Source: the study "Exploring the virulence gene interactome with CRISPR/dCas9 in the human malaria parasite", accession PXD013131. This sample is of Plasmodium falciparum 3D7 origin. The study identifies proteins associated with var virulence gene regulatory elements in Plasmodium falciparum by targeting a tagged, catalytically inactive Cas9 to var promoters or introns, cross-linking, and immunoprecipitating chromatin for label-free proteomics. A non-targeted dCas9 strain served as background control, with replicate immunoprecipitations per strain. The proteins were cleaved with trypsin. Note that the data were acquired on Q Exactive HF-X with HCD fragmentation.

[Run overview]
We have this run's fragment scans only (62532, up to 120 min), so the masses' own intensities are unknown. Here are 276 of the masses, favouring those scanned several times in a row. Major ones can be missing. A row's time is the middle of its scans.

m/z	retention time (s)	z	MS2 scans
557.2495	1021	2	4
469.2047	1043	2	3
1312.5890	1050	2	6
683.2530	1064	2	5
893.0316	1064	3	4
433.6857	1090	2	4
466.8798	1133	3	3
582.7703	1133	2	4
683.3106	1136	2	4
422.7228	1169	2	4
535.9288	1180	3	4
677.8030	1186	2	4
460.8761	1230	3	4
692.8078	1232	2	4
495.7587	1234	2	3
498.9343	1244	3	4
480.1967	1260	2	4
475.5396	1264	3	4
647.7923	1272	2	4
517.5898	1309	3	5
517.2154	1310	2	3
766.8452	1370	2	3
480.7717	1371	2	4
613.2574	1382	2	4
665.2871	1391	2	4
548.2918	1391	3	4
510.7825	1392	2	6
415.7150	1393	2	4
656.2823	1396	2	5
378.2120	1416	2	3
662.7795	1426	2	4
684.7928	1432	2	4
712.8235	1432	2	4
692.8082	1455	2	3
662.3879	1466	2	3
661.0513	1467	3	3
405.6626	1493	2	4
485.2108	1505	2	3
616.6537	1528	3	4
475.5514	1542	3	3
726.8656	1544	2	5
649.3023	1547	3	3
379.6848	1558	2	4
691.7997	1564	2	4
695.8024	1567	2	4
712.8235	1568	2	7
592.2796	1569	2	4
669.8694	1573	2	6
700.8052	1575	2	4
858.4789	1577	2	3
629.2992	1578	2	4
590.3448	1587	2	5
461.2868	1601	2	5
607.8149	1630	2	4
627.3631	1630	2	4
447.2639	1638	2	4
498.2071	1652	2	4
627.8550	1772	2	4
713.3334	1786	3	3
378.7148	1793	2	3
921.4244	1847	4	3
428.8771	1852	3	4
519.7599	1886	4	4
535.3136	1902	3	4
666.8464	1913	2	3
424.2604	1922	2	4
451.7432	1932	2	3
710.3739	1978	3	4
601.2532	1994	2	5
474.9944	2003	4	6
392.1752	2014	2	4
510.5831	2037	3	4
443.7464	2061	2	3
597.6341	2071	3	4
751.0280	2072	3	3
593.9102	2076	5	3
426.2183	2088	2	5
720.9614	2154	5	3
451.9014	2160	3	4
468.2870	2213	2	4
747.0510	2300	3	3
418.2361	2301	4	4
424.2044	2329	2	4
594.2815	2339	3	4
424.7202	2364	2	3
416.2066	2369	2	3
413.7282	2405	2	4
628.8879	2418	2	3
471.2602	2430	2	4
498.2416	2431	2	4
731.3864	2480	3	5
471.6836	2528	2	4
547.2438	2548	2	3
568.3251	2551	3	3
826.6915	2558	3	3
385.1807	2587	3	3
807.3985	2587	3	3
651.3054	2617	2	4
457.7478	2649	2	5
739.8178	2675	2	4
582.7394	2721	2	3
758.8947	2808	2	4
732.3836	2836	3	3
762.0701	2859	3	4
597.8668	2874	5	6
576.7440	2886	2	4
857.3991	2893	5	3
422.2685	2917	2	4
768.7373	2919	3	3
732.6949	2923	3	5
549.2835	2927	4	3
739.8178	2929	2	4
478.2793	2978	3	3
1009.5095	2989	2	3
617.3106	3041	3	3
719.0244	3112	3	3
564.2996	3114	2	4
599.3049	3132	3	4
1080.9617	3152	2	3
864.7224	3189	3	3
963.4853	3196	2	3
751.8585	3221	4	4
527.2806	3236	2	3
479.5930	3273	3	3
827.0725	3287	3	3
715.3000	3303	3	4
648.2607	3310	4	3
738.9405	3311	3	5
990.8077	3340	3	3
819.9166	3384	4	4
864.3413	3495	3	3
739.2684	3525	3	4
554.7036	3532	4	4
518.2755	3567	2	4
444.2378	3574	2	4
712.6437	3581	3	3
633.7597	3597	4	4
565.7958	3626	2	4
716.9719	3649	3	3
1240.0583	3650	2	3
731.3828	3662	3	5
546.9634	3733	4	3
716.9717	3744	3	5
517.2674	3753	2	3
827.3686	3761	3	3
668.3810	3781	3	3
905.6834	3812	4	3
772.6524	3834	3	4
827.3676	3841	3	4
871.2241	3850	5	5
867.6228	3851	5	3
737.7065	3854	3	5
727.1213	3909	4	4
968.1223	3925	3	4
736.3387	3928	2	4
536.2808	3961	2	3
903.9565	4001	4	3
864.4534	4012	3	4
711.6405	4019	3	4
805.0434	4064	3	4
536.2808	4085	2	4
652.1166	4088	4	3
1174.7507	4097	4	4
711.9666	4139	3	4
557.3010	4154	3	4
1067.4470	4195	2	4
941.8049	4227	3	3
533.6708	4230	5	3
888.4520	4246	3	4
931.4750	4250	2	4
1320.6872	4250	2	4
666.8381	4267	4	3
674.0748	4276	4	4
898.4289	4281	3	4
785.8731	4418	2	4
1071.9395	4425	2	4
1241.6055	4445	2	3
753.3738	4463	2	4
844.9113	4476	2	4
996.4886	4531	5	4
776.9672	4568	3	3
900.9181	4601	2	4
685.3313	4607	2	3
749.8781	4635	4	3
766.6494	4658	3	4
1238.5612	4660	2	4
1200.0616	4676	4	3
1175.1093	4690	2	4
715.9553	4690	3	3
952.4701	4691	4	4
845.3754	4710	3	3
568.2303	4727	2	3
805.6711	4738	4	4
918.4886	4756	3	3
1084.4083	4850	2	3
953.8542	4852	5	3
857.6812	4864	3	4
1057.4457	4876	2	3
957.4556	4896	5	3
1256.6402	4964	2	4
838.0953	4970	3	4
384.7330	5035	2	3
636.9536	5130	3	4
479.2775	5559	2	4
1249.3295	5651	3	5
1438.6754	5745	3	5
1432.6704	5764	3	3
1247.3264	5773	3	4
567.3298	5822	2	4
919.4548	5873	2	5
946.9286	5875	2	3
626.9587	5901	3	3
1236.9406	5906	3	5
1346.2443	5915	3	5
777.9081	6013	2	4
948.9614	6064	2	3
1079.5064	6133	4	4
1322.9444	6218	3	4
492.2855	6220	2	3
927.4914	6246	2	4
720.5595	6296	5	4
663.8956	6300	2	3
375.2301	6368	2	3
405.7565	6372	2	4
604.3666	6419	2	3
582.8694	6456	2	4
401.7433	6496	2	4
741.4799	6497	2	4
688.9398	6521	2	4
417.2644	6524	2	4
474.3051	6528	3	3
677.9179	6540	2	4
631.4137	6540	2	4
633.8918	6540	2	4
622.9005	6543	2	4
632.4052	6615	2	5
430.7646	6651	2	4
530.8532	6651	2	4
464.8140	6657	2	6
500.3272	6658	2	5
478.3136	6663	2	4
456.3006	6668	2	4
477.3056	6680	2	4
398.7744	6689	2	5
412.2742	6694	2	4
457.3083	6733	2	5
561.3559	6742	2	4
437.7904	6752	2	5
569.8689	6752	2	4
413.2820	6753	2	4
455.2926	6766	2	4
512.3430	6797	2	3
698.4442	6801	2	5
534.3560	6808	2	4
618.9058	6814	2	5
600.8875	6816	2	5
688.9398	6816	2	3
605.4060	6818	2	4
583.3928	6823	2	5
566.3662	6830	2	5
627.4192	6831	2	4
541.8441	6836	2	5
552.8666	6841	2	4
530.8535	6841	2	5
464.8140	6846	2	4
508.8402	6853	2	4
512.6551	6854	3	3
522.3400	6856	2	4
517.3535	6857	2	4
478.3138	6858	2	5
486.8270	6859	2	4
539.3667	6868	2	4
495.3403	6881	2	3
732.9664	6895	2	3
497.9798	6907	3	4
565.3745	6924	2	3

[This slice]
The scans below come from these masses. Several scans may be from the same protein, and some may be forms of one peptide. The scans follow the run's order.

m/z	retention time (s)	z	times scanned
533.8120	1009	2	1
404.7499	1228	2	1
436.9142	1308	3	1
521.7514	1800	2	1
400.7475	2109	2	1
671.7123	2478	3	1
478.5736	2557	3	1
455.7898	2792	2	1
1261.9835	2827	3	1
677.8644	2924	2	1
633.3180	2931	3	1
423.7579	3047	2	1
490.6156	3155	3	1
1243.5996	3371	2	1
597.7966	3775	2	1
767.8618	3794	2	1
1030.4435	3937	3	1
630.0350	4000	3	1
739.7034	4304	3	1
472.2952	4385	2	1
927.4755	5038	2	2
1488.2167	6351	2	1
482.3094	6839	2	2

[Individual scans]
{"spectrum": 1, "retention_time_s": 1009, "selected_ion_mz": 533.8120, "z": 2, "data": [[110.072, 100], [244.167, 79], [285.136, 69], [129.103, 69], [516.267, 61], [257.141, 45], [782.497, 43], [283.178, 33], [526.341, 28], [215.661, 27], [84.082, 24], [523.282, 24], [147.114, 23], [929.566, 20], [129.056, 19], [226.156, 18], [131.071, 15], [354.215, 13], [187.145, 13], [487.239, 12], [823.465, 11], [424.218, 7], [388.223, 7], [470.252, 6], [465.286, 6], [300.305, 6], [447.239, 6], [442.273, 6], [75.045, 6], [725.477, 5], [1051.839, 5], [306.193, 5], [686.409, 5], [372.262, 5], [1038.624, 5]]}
Call: HFGKAPGKPK, probability 0.99
From: 60S ribosomal protein L18-2, putative (PF3D7_1341300, C0H5G3)
Explained peaks:
immonium H	110.072
y2	244.167
b2	285.136
y1-H2O	129.103
a2	257.141
y8	782.497
internal PGK	283.178
y5	526.341
immonium K-NH3	84.082
b5-H2O	523.282
y1	147.114
y9	929.566
y2-H2O	226.156
internal GKAP	354.215
b8	823.465
b4	470.252
y9^2	465.286
y7	725.477
y3	372.262

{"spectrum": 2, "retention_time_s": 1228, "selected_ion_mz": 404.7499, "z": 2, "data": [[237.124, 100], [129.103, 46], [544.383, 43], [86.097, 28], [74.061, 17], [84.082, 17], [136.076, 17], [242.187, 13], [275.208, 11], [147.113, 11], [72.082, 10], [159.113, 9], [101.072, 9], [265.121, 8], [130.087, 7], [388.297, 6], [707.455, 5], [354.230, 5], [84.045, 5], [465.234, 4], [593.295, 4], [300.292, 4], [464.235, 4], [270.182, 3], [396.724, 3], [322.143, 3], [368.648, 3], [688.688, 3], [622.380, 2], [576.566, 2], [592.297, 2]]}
Call: TYGVIKK, probability 0.99
From: 40S ribosomal protein S8 (PF3D7_1408600, Q8IM10)
Explained peaks:
a2	237.124
y1-H2O	129.103
y5	544.383
immonium L/I	86.097
a1	74.061
immonium K-NH3	84.082
immonium Y	136.076
internal IK	242.187
y2	275.208
y1	147.113
immonium V	72.082
b2	265.121
y1-NH3	130.087
y3	388.297
y6	707.455
y6^2	354.230
internal GVI	270.182
b3	322.143

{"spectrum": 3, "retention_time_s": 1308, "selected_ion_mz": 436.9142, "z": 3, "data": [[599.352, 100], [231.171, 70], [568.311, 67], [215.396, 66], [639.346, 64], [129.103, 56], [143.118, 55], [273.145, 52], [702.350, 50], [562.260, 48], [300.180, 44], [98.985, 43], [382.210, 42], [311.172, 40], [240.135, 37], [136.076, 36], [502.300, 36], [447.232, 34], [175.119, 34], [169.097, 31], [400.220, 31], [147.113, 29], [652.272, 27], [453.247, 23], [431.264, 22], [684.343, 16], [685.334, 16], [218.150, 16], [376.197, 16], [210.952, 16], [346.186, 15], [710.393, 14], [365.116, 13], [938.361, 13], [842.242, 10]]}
Call: GKPINEAPVVER, probability 0.90
From: RNA-binding protein, putative (PF3D7_0302800, O77316)
Explained peaks:
y5	599.352
b6	639.346
y5^2	300.180
b6-H2O^2	311.172
y4	502.300
y1	175.119
b2-NH3	169.097
y7^2	400.220

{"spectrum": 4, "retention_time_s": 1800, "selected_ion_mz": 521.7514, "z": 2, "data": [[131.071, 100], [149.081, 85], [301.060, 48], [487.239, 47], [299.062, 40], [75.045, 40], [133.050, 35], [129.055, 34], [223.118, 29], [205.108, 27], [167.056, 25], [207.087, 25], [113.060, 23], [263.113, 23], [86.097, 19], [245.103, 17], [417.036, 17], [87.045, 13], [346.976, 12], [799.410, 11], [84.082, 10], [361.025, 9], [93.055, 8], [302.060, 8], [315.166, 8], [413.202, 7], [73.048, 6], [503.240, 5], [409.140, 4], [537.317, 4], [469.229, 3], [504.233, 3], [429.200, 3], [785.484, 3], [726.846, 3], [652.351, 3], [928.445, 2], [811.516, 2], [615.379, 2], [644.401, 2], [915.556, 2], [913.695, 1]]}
Call: NEFDRFSK, probability 0.90
From: RNA helicase (PF3D7_0209800, Q9TY94)
Explained peaks:
y6	799.410
immonium K-NH3	84.082
y4	537.317
y5	652.351
y7	928.445

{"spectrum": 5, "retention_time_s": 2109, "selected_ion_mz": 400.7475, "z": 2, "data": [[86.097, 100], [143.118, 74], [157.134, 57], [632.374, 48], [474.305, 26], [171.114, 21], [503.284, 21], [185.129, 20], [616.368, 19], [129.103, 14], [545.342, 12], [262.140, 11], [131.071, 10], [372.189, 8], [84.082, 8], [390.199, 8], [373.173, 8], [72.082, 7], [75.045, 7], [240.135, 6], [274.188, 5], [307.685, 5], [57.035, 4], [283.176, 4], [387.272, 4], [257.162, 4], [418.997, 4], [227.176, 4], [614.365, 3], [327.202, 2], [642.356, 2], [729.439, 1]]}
Call: ALILQDK, probability 0.99
From: 60S ribosomal protein L5, putative (PF3D7_1424100, Q8ILL3)
Explained peaks:
immonium L/I	86.097
a2	157.134
y4	503.284
b2	185.129
y5	616.368
y1-H2O	129.103
y2	262.140
y3-H2O	372.189
immonium K-NH3	84.082
y3	390.199
y3-NH3	373.173
internal LI	227.176

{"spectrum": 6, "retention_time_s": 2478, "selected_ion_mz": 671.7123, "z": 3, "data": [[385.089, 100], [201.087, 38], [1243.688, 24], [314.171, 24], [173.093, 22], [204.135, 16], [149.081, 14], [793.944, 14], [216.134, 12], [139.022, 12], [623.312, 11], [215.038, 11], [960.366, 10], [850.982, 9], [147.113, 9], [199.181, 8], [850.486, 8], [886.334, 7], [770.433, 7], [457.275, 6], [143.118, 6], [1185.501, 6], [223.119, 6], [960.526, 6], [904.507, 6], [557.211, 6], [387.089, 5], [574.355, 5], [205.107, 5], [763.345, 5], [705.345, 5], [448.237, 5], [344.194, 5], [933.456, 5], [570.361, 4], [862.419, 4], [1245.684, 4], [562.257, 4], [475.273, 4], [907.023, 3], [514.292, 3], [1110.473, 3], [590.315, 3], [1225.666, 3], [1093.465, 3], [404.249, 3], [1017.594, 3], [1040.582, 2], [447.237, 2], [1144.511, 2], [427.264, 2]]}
Call: AEIISKQPELSKDVATVGK, probability 0.99
From: High mobility group protein B1 (PF3D7_1202900, Q8I616)
Explained peaks:
b2	201.087
y12	1243.688
b3	314.171
a2	173.093
y2	204.135
y15^2	793.944
internal SK	216.134
y16^2+i	850.982
y1	147.113
y16^2	850.486
b7	770.433
y5-H2O	457.275
y9	904.507
y6	574.355
internal SKQ	344.194
y17^2	907.023
b5	514.292
b11-NH3^2	590.315
y12-H2O	1225.666
y4	404.249
y10	1017.594
b4	427.264

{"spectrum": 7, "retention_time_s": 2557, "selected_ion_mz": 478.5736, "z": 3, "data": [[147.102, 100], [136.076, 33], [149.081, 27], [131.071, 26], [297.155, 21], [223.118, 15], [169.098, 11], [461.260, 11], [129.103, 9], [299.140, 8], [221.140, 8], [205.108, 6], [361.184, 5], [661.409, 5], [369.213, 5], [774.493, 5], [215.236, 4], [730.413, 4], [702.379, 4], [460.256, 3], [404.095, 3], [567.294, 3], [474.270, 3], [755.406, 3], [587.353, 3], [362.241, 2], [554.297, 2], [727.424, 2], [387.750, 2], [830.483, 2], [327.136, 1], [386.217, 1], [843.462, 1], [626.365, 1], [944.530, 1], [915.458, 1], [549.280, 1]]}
Call: YYYNKDLLGER, probability 0.99
From: Acyl-CoA synthetase (PF3D7_1238800, Q8I535)
Explained peaks:
immonium Y	136.076
a2	299.140
y3	361.184
y6	702.379
y4	474.270
y5	587.353
y9^2	554.297
y7	830.483
b2	327.136
y8	944.530

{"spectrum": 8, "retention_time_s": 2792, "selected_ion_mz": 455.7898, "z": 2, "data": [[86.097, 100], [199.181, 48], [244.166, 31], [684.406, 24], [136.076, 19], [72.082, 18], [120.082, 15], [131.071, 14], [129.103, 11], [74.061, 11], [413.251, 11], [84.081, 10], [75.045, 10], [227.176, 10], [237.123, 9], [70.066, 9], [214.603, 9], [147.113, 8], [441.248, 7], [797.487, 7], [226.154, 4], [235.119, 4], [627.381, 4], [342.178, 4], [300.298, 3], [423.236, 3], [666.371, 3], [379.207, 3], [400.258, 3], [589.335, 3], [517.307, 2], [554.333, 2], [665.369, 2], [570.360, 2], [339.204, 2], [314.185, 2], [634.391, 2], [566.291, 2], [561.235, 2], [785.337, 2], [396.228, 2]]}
Call: ILGGGIGVPK, probability 0.99
From: Casein kinase I (CK1, Q8IHZ9)
Explained peaks:
immonium L/I	86.097
a2	199.181
y2	244.166
y8	684.406
immonium V	72.082
y1-H2O	129.103
immonium K-NH3	84.081
b2	227.176
immonium P	70.066
y1	147.113
y9	797.487
y2-H2O	226.154
y7	627.381
y4	400.258
y6	570.360

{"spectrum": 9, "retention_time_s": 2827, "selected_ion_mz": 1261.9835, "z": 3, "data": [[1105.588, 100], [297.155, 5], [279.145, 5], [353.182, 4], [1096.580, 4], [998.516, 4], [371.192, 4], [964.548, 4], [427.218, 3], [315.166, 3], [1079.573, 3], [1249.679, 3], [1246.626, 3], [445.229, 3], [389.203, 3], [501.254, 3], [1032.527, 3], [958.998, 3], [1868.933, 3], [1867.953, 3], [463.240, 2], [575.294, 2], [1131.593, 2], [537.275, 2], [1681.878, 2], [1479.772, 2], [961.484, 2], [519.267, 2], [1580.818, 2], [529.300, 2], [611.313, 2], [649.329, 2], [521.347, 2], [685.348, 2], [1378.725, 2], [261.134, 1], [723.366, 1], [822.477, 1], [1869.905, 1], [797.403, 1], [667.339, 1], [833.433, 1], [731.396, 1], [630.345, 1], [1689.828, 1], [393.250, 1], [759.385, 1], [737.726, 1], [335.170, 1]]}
Call: no peptide assigned

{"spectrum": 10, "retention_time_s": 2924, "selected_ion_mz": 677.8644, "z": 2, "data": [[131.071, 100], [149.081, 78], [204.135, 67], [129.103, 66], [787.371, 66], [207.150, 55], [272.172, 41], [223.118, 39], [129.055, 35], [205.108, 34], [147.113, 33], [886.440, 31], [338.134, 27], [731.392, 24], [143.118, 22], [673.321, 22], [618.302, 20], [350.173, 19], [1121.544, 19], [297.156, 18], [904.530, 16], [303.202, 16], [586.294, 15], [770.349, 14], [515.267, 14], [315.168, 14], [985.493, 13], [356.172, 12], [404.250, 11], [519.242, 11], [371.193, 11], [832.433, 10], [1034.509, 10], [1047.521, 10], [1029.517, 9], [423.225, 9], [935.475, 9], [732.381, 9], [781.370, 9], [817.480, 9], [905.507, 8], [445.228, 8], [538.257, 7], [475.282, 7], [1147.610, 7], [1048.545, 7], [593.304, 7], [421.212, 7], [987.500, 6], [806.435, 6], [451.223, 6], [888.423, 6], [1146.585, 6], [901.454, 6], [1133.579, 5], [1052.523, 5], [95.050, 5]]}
Against scan 6, the neutral mass is about 658.40 Da lighter. Recurring here: that scan's y1, y2 and y4.
Call: [Gln->pyro-Glu]-QPELSKDVATVGK, probability 0.99
From: High mobility group protein B1 (PF3D7_1202900, Q8I616)
Explained peaks:
y2	204.135
y1-H2O	129.103
y1	147.113
b3	338.134
y3	303.202
y4	404.250
b10-H2O	1034.509
a4	423.225
b7	781.370
y8	817.480
b5	538.257
y5	475.282
b4	451.223
b11-H2O	1133.579
b10	1052.523

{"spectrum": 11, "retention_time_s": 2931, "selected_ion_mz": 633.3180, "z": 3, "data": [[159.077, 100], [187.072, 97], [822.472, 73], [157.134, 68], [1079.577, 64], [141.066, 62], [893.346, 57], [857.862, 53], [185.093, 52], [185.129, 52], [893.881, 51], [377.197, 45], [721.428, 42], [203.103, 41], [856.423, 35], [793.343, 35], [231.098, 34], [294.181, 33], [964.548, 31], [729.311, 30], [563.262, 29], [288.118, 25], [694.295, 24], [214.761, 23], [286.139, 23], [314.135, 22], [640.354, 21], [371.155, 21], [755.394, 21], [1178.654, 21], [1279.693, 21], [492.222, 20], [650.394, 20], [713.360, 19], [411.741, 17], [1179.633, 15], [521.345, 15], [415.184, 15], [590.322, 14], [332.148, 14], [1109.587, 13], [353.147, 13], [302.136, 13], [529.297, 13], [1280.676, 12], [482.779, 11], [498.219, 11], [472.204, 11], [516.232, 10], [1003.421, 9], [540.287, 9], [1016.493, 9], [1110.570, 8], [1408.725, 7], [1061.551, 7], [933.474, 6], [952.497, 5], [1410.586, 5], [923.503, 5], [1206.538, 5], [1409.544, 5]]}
Call: GETTTETVDAATAEKVFK, probability 0.75
Explained peaks:
a2	159.077
b2	187.072
y7	822.472
y10	1079.577
internal TT-H2O	185.093
y6	721.428
internal TT	203.103
internal ET	231.098
y2	294.181
y9	964.548
b3	288.118
internal VDA	286.139
internal ETT-H2O	314.135
y12^2	640.354
b4-H2O	371.155
y14^2	755.394
y11	1178.654
y12	1279.693
y5	650.394
y7^2	411.741
y4	521.345
internal ETT	332.148
internal TAE	302.136
y9^2	482.779
b5-H2O	472.204
y10^2	540.287
y13	1408.725
y10-H2O	1061.551

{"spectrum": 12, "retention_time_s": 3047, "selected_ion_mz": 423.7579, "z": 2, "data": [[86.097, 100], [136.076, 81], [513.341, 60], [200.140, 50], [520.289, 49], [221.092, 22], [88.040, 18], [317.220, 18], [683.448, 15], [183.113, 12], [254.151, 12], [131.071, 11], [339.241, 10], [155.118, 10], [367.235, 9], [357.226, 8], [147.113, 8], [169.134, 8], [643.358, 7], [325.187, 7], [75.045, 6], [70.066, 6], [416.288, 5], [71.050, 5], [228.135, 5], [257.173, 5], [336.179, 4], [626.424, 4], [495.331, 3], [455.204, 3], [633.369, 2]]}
Call: YGIPVGLK, probability 0.99
From: 60S ribosomal protein L5, putative (PF3D7_1424100, Q8ILL3)
Explained peaks:
immonium L/I	86.097
immonium Y	136.076
y5	513.341
b2	221.092
y3	317.220
y7	683.448
internal PVG	254.151
internal GIPV	367.235
y1	147.113
immonium P	70.066
y4	416.288
y5^2	257.173
y6	626.424

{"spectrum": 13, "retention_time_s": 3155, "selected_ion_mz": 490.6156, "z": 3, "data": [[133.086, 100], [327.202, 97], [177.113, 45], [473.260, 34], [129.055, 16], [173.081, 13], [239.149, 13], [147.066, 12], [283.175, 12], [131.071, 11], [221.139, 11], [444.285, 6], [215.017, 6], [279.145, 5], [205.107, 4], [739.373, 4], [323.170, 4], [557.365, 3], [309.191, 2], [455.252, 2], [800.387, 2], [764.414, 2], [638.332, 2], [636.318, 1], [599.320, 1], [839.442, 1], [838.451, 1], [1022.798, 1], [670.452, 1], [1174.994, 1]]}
Call: AERIENSLLPSLK, probability 0.90
From: 60S ribosomal protein L38 (PF3D7_1130100, Q8II62)
Explained peaks:
y4	444.285
y5	557.365
b7	800.387
b5	599.320
y6	670.452

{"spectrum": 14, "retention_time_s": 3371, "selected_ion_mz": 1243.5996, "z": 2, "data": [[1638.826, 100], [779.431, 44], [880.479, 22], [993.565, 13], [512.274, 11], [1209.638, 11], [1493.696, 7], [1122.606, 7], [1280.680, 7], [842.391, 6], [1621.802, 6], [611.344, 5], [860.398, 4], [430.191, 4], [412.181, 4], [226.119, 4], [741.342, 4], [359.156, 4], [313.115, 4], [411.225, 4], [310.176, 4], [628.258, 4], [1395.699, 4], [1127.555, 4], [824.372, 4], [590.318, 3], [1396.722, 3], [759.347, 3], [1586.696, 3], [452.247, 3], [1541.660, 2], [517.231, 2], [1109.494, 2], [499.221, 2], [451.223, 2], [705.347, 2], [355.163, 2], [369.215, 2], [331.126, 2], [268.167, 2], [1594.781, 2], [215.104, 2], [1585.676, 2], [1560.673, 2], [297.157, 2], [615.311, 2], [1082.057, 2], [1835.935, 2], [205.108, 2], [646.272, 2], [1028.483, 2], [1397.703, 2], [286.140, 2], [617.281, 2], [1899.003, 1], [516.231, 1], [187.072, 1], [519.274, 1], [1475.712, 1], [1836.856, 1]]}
Call: unknown

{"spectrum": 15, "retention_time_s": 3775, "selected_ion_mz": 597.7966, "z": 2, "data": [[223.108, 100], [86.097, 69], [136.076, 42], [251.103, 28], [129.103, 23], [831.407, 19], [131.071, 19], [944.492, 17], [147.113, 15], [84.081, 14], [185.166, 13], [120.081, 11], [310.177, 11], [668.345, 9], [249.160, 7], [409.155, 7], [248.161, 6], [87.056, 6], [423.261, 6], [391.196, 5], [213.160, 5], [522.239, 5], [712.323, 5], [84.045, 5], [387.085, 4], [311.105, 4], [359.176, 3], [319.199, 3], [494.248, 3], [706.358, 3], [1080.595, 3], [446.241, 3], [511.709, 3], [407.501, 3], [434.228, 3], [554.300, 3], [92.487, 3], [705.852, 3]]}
Call: SYLYNMLYK, probability 0.99
From: Heat shock protein 90, putative (PF3D7_1118200, Q8III6)
Explained peaks:
a2	223.108
immonium L/I	86.097
immonium Y	136.076
b2	251.103
y1-H2O	129.103
y6	831.407
y7	944.492
y1	147.113
immonium K-NH3	84.081
y2	310.177
y5	668.345
internal YNM	409.155
immonium N	87.056
y3	423.261
internal LYN	391.196
internal LYNM	522.239
internal NML	359.176
y4	554.300

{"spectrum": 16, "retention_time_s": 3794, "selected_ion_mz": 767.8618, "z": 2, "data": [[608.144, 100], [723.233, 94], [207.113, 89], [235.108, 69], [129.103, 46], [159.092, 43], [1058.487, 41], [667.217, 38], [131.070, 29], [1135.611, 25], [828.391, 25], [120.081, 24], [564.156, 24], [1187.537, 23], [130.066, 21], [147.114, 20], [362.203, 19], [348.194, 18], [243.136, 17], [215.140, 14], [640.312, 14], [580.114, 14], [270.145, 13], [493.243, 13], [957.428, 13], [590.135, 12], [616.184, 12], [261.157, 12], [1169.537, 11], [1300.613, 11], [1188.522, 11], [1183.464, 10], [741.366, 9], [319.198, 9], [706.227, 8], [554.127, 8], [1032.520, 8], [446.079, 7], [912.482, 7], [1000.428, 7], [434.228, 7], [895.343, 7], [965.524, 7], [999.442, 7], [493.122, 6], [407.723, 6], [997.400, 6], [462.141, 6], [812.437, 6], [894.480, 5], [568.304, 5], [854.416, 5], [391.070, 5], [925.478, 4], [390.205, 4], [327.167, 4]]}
Call: SFLETESTFMTNK, probability 0.99
From: Inter-alpha-trypsin inhibitor heavy chain H4 (ITIH4, Q3T052, Bos taurus), a common contaminant
Explained peaks:
a2	207.113
b2	235.108
y1-H2O	129.103
y9	1058.487
y7	828.391
immonium F	120.081
y10	1187.537
y1	147.114
y3	362.203
b3	348.194
y5	640.312
y4	493.243
y8	957.428
y2	261.157
y10-H2O	1169.537
y11	1300.613
y6	741.366
internal FLE	390.205

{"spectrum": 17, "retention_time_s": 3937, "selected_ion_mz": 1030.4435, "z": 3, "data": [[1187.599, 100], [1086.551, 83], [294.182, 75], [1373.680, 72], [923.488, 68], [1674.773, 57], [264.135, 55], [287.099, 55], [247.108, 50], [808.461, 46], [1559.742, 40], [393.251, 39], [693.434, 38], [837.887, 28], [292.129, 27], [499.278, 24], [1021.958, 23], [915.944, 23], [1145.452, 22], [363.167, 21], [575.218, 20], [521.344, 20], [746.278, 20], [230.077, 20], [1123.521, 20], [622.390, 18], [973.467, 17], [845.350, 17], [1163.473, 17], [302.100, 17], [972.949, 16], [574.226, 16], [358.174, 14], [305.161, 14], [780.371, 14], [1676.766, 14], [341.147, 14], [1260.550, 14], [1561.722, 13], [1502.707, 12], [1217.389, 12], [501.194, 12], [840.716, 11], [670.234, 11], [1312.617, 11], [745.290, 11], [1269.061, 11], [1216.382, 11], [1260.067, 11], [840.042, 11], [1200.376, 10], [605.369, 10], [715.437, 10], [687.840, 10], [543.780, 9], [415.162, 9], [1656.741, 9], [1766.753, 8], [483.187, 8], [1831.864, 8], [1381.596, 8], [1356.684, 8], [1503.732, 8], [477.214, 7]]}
Call: no confident match

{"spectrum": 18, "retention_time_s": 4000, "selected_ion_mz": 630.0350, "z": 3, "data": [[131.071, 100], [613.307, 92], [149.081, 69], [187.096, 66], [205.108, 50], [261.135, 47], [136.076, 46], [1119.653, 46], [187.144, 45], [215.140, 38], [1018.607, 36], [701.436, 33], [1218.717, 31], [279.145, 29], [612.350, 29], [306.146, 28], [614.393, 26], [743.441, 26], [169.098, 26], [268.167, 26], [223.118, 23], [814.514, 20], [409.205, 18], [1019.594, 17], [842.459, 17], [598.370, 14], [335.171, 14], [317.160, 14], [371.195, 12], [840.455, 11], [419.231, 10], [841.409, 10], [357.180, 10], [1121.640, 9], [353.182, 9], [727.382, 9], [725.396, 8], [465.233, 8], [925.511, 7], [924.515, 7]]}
Call: LTTSPAVVTGFLSPTLRK, probability 0.90
From: Heat shock protein 90, putative (PF3D7_1118200, Q8III6)
Explained peaks:
y10	1119.653
a2	187.144
b2	215.140
y9	1018.607
y6	701.436
y11	1218.717
internal TGF	306.146
y5	614.393
y14^2	743.441
internal PAV	268.167
y7	814.514
internal TGFL	419.231
internal TSPA	357.180

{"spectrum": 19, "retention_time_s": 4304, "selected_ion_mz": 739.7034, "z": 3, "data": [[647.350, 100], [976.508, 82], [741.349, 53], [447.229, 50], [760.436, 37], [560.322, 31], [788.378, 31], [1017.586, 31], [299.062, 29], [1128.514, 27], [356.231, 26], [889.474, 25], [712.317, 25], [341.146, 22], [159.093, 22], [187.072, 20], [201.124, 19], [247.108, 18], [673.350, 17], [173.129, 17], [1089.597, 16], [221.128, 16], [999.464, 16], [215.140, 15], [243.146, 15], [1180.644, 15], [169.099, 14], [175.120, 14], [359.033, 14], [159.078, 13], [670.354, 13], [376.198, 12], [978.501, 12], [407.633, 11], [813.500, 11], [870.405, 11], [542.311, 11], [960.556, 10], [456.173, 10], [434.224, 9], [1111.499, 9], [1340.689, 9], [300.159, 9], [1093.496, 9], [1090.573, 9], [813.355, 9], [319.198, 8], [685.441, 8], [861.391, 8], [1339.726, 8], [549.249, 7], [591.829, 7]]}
Call: NKIWMDPNEISEISLANSR, probability 0.99
From: 60S ribosomal protein L19 (PF3D7_0614500, C6KSY6)
Explained peaks:
y6	647.350
y9	976.508
y4	447.229
y7	760.436
y5	560.322
b6	788.378
b9	1128.514
b3	356.231
y8	889.474
internal PNE	341.146
immonium W	159.093
internal IS	201.124
b5	673.350
internal IS-CO	173.129
y10	1089.597
b8	999.464
b2	243.146
y1	175.120
y3	376.198
b4	542.311
internal DPNE	456.173
b9-NH3	1111.499
Looks chimeric with: LGEYGFQNALIVR, charge 2, m/z 740.40; its peaks: b3 300.159, y6 685.441, y7 813.500, y9 1017.586

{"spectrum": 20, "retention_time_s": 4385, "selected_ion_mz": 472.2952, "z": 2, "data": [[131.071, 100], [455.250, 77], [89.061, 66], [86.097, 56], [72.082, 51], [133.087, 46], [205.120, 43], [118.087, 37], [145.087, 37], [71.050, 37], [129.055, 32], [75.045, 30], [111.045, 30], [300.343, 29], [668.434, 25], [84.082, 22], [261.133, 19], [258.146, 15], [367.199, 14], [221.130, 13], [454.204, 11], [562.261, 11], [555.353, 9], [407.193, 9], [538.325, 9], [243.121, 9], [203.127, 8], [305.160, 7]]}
Call: not identified

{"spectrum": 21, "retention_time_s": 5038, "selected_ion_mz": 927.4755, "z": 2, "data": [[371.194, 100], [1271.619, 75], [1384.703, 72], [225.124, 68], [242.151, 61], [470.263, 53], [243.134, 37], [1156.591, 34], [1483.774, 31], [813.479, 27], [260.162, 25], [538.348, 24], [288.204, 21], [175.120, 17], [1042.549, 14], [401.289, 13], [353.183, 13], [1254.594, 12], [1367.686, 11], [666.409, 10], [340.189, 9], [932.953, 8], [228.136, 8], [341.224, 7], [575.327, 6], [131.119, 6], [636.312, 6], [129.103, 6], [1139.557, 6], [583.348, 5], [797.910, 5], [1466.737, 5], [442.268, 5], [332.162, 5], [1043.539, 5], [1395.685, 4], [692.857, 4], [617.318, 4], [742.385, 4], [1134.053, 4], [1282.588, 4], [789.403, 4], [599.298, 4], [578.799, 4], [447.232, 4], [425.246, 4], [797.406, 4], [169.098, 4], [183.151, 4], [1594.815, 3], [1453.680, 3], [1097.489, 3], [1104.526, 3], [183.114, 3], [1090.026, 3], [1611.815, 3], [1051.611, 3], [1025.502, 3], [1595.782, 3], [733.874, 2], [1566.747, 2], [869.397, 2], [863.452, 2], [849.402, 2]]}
Call: [Acetyl]-SLQVIDNNDFQHILR, probability 0.99
From: 40S ribosomal protein S18, putative (PF3D7_1126200, Q8IIA2)
Explained peaks:
b3	371.194
y10	1271.619
y11	1384.703
b2-H2O	225.124
internal LQ	242.151
b4	470.263
b2	243.134
y9	1156.591
y12	1483.774
y6	813.479
y4	538.348
y2	288.204
y1	175.120
y8	1042.549
y3	401.289
b3-H2O	353.183
y10-NH3	1254.594
y11-NH3	1367.686
y5	666.409
internal QV	228.136
y10^2	636.312
y9-NH3	1139.557
b5	583.348
y13-NH3^2	797.910
y12-NH3	1466.737
a4	442.268
y11^2	692.857
y12^2	742.385
y9^2	578.799
y13-H2O^2	797.406
y13-NH3	1594.815
b12	1453.680
y12-NH3^2	733.874

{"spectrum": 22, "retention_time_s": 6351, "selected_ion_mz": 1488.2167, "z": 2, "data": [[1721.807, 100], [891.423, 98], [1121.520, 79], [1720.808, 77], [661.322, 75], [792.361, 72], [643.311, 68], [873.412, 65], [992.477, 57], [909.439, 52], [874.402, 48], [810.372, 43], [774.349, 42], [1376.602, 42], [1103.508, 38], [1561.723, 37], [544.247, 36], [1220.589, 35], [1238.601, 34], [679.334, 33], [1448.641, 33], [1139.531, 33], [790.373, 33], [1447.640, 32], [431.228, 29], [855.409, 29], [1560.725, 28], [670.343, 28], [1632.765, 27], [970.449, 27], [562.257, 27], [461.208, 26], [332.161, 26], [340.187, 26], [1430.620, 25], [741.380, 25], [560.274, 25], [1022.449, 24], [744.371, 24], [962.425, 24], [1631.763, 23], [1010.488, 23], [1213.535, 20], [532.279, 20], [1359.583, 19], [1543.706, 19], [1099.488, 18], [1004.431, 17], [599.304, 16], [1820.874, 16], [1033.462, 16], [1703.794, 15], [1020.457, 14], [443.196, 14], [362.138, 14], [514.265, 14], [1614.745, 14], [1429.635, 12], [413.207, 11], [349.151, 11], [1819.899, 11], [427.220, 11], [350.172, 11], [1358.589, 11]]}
Call: no peptide assigned

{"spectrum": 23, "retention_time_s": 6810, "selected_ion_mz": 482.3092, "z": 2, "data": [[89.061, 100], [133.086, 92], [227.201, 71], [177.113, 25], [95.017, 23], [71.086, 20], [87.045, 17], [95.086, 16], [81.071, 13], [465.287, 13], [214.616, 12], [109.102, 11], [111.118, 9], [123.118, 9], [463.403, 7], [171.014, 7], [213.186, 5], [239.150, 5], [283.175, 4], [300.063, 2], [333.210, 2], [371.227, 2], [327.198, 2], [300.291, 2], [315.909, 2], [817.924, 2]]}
Call: unassigned

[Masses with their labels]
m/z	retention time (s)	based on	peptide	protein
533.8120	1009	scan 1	HFGKAPGKPK	60S ribosomal protein L18-2, putative (C0H5G3)
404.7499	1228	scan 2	TYGVIKK	40S ribosomal protein S8 (Q8IM10)
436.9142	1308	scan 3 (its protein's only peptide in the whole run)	GKPINEAPVVER	RNA-binding protein, putative (O77316) (rests on one peptide)
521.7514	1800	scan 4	NEFDRFSK	RNA helicase (Q9TY94)
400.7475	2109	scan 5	ALILQDK	60S ribosomal protein L5, putative (Q8ILL3)
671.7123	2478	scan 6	AEIISKQPELSKDVATVGK	High mobility group protein B1 (Q8I616)
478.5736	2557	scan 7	YYYNKDLLGER	Acyl-CoA synthetase (Q8I535)
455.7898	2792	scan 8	ILGGGIGVPK	CK1
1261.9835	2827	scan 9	unassigned	-
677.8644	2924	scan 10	[Gln->pyro-Glu]-QPELSKDVATVGK	High mobility group protein B1 (Q8I616)
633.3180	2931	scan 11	GETTTETVDAATAEKVFK (uncertain)	-
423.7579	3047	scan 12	YGIPVGLK	60S ribosomal protein L5, putative (Q8ILL3)
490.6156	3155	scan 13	AERIENSLLPSLK	60S ribosomal protein L38 (Q8II62)
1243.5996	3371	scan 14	unassigned	-
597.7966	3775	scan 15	SYLYNMLYK	Heat shock protein 90, putative (Q8III6)
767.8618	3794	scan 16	SFLETESTFMTNK	ITIH4 of Bos taurus, a contaminant
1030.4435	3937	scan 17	unassigned	-
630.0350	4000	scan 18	LTTSPAVVTGFLSPTLRK	Heat shock protein 90, putative (Q8III6)
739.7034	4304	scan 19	NKIWMDPNEISEISLANSR	60S ribosomal protein L19 (C6KSY6)
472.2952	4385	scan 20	unassigned	-
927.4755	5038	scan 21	[Acetyl]-SLQVIDNNDFQHILR	40S ribosomal protein S18, putative (Q8IIA2)
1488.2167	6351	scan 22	unassigned	-
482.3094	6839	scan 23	unassigned	-

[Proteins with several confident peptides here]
- Scans 5 and 12: 2 peptides of 60S ribosomal protein L5, putative (PF3D7_1424100, Q8ILL3). These scans cover residues 35-41 and 86-93 of its 294 residues.
- Scans 6 and 10: 2 peptides of High mobility group protein B1 (PF3D7_1202900, Q8I616). These scans cover residues 37-55 of its 97 residues.
- Scans 15 and 18: 2 peptides of Heat shock protein 90, putative (PF3D7_1118200, Q8III6). These scans cover residues 488-496 and 769-786 of its 930 residues.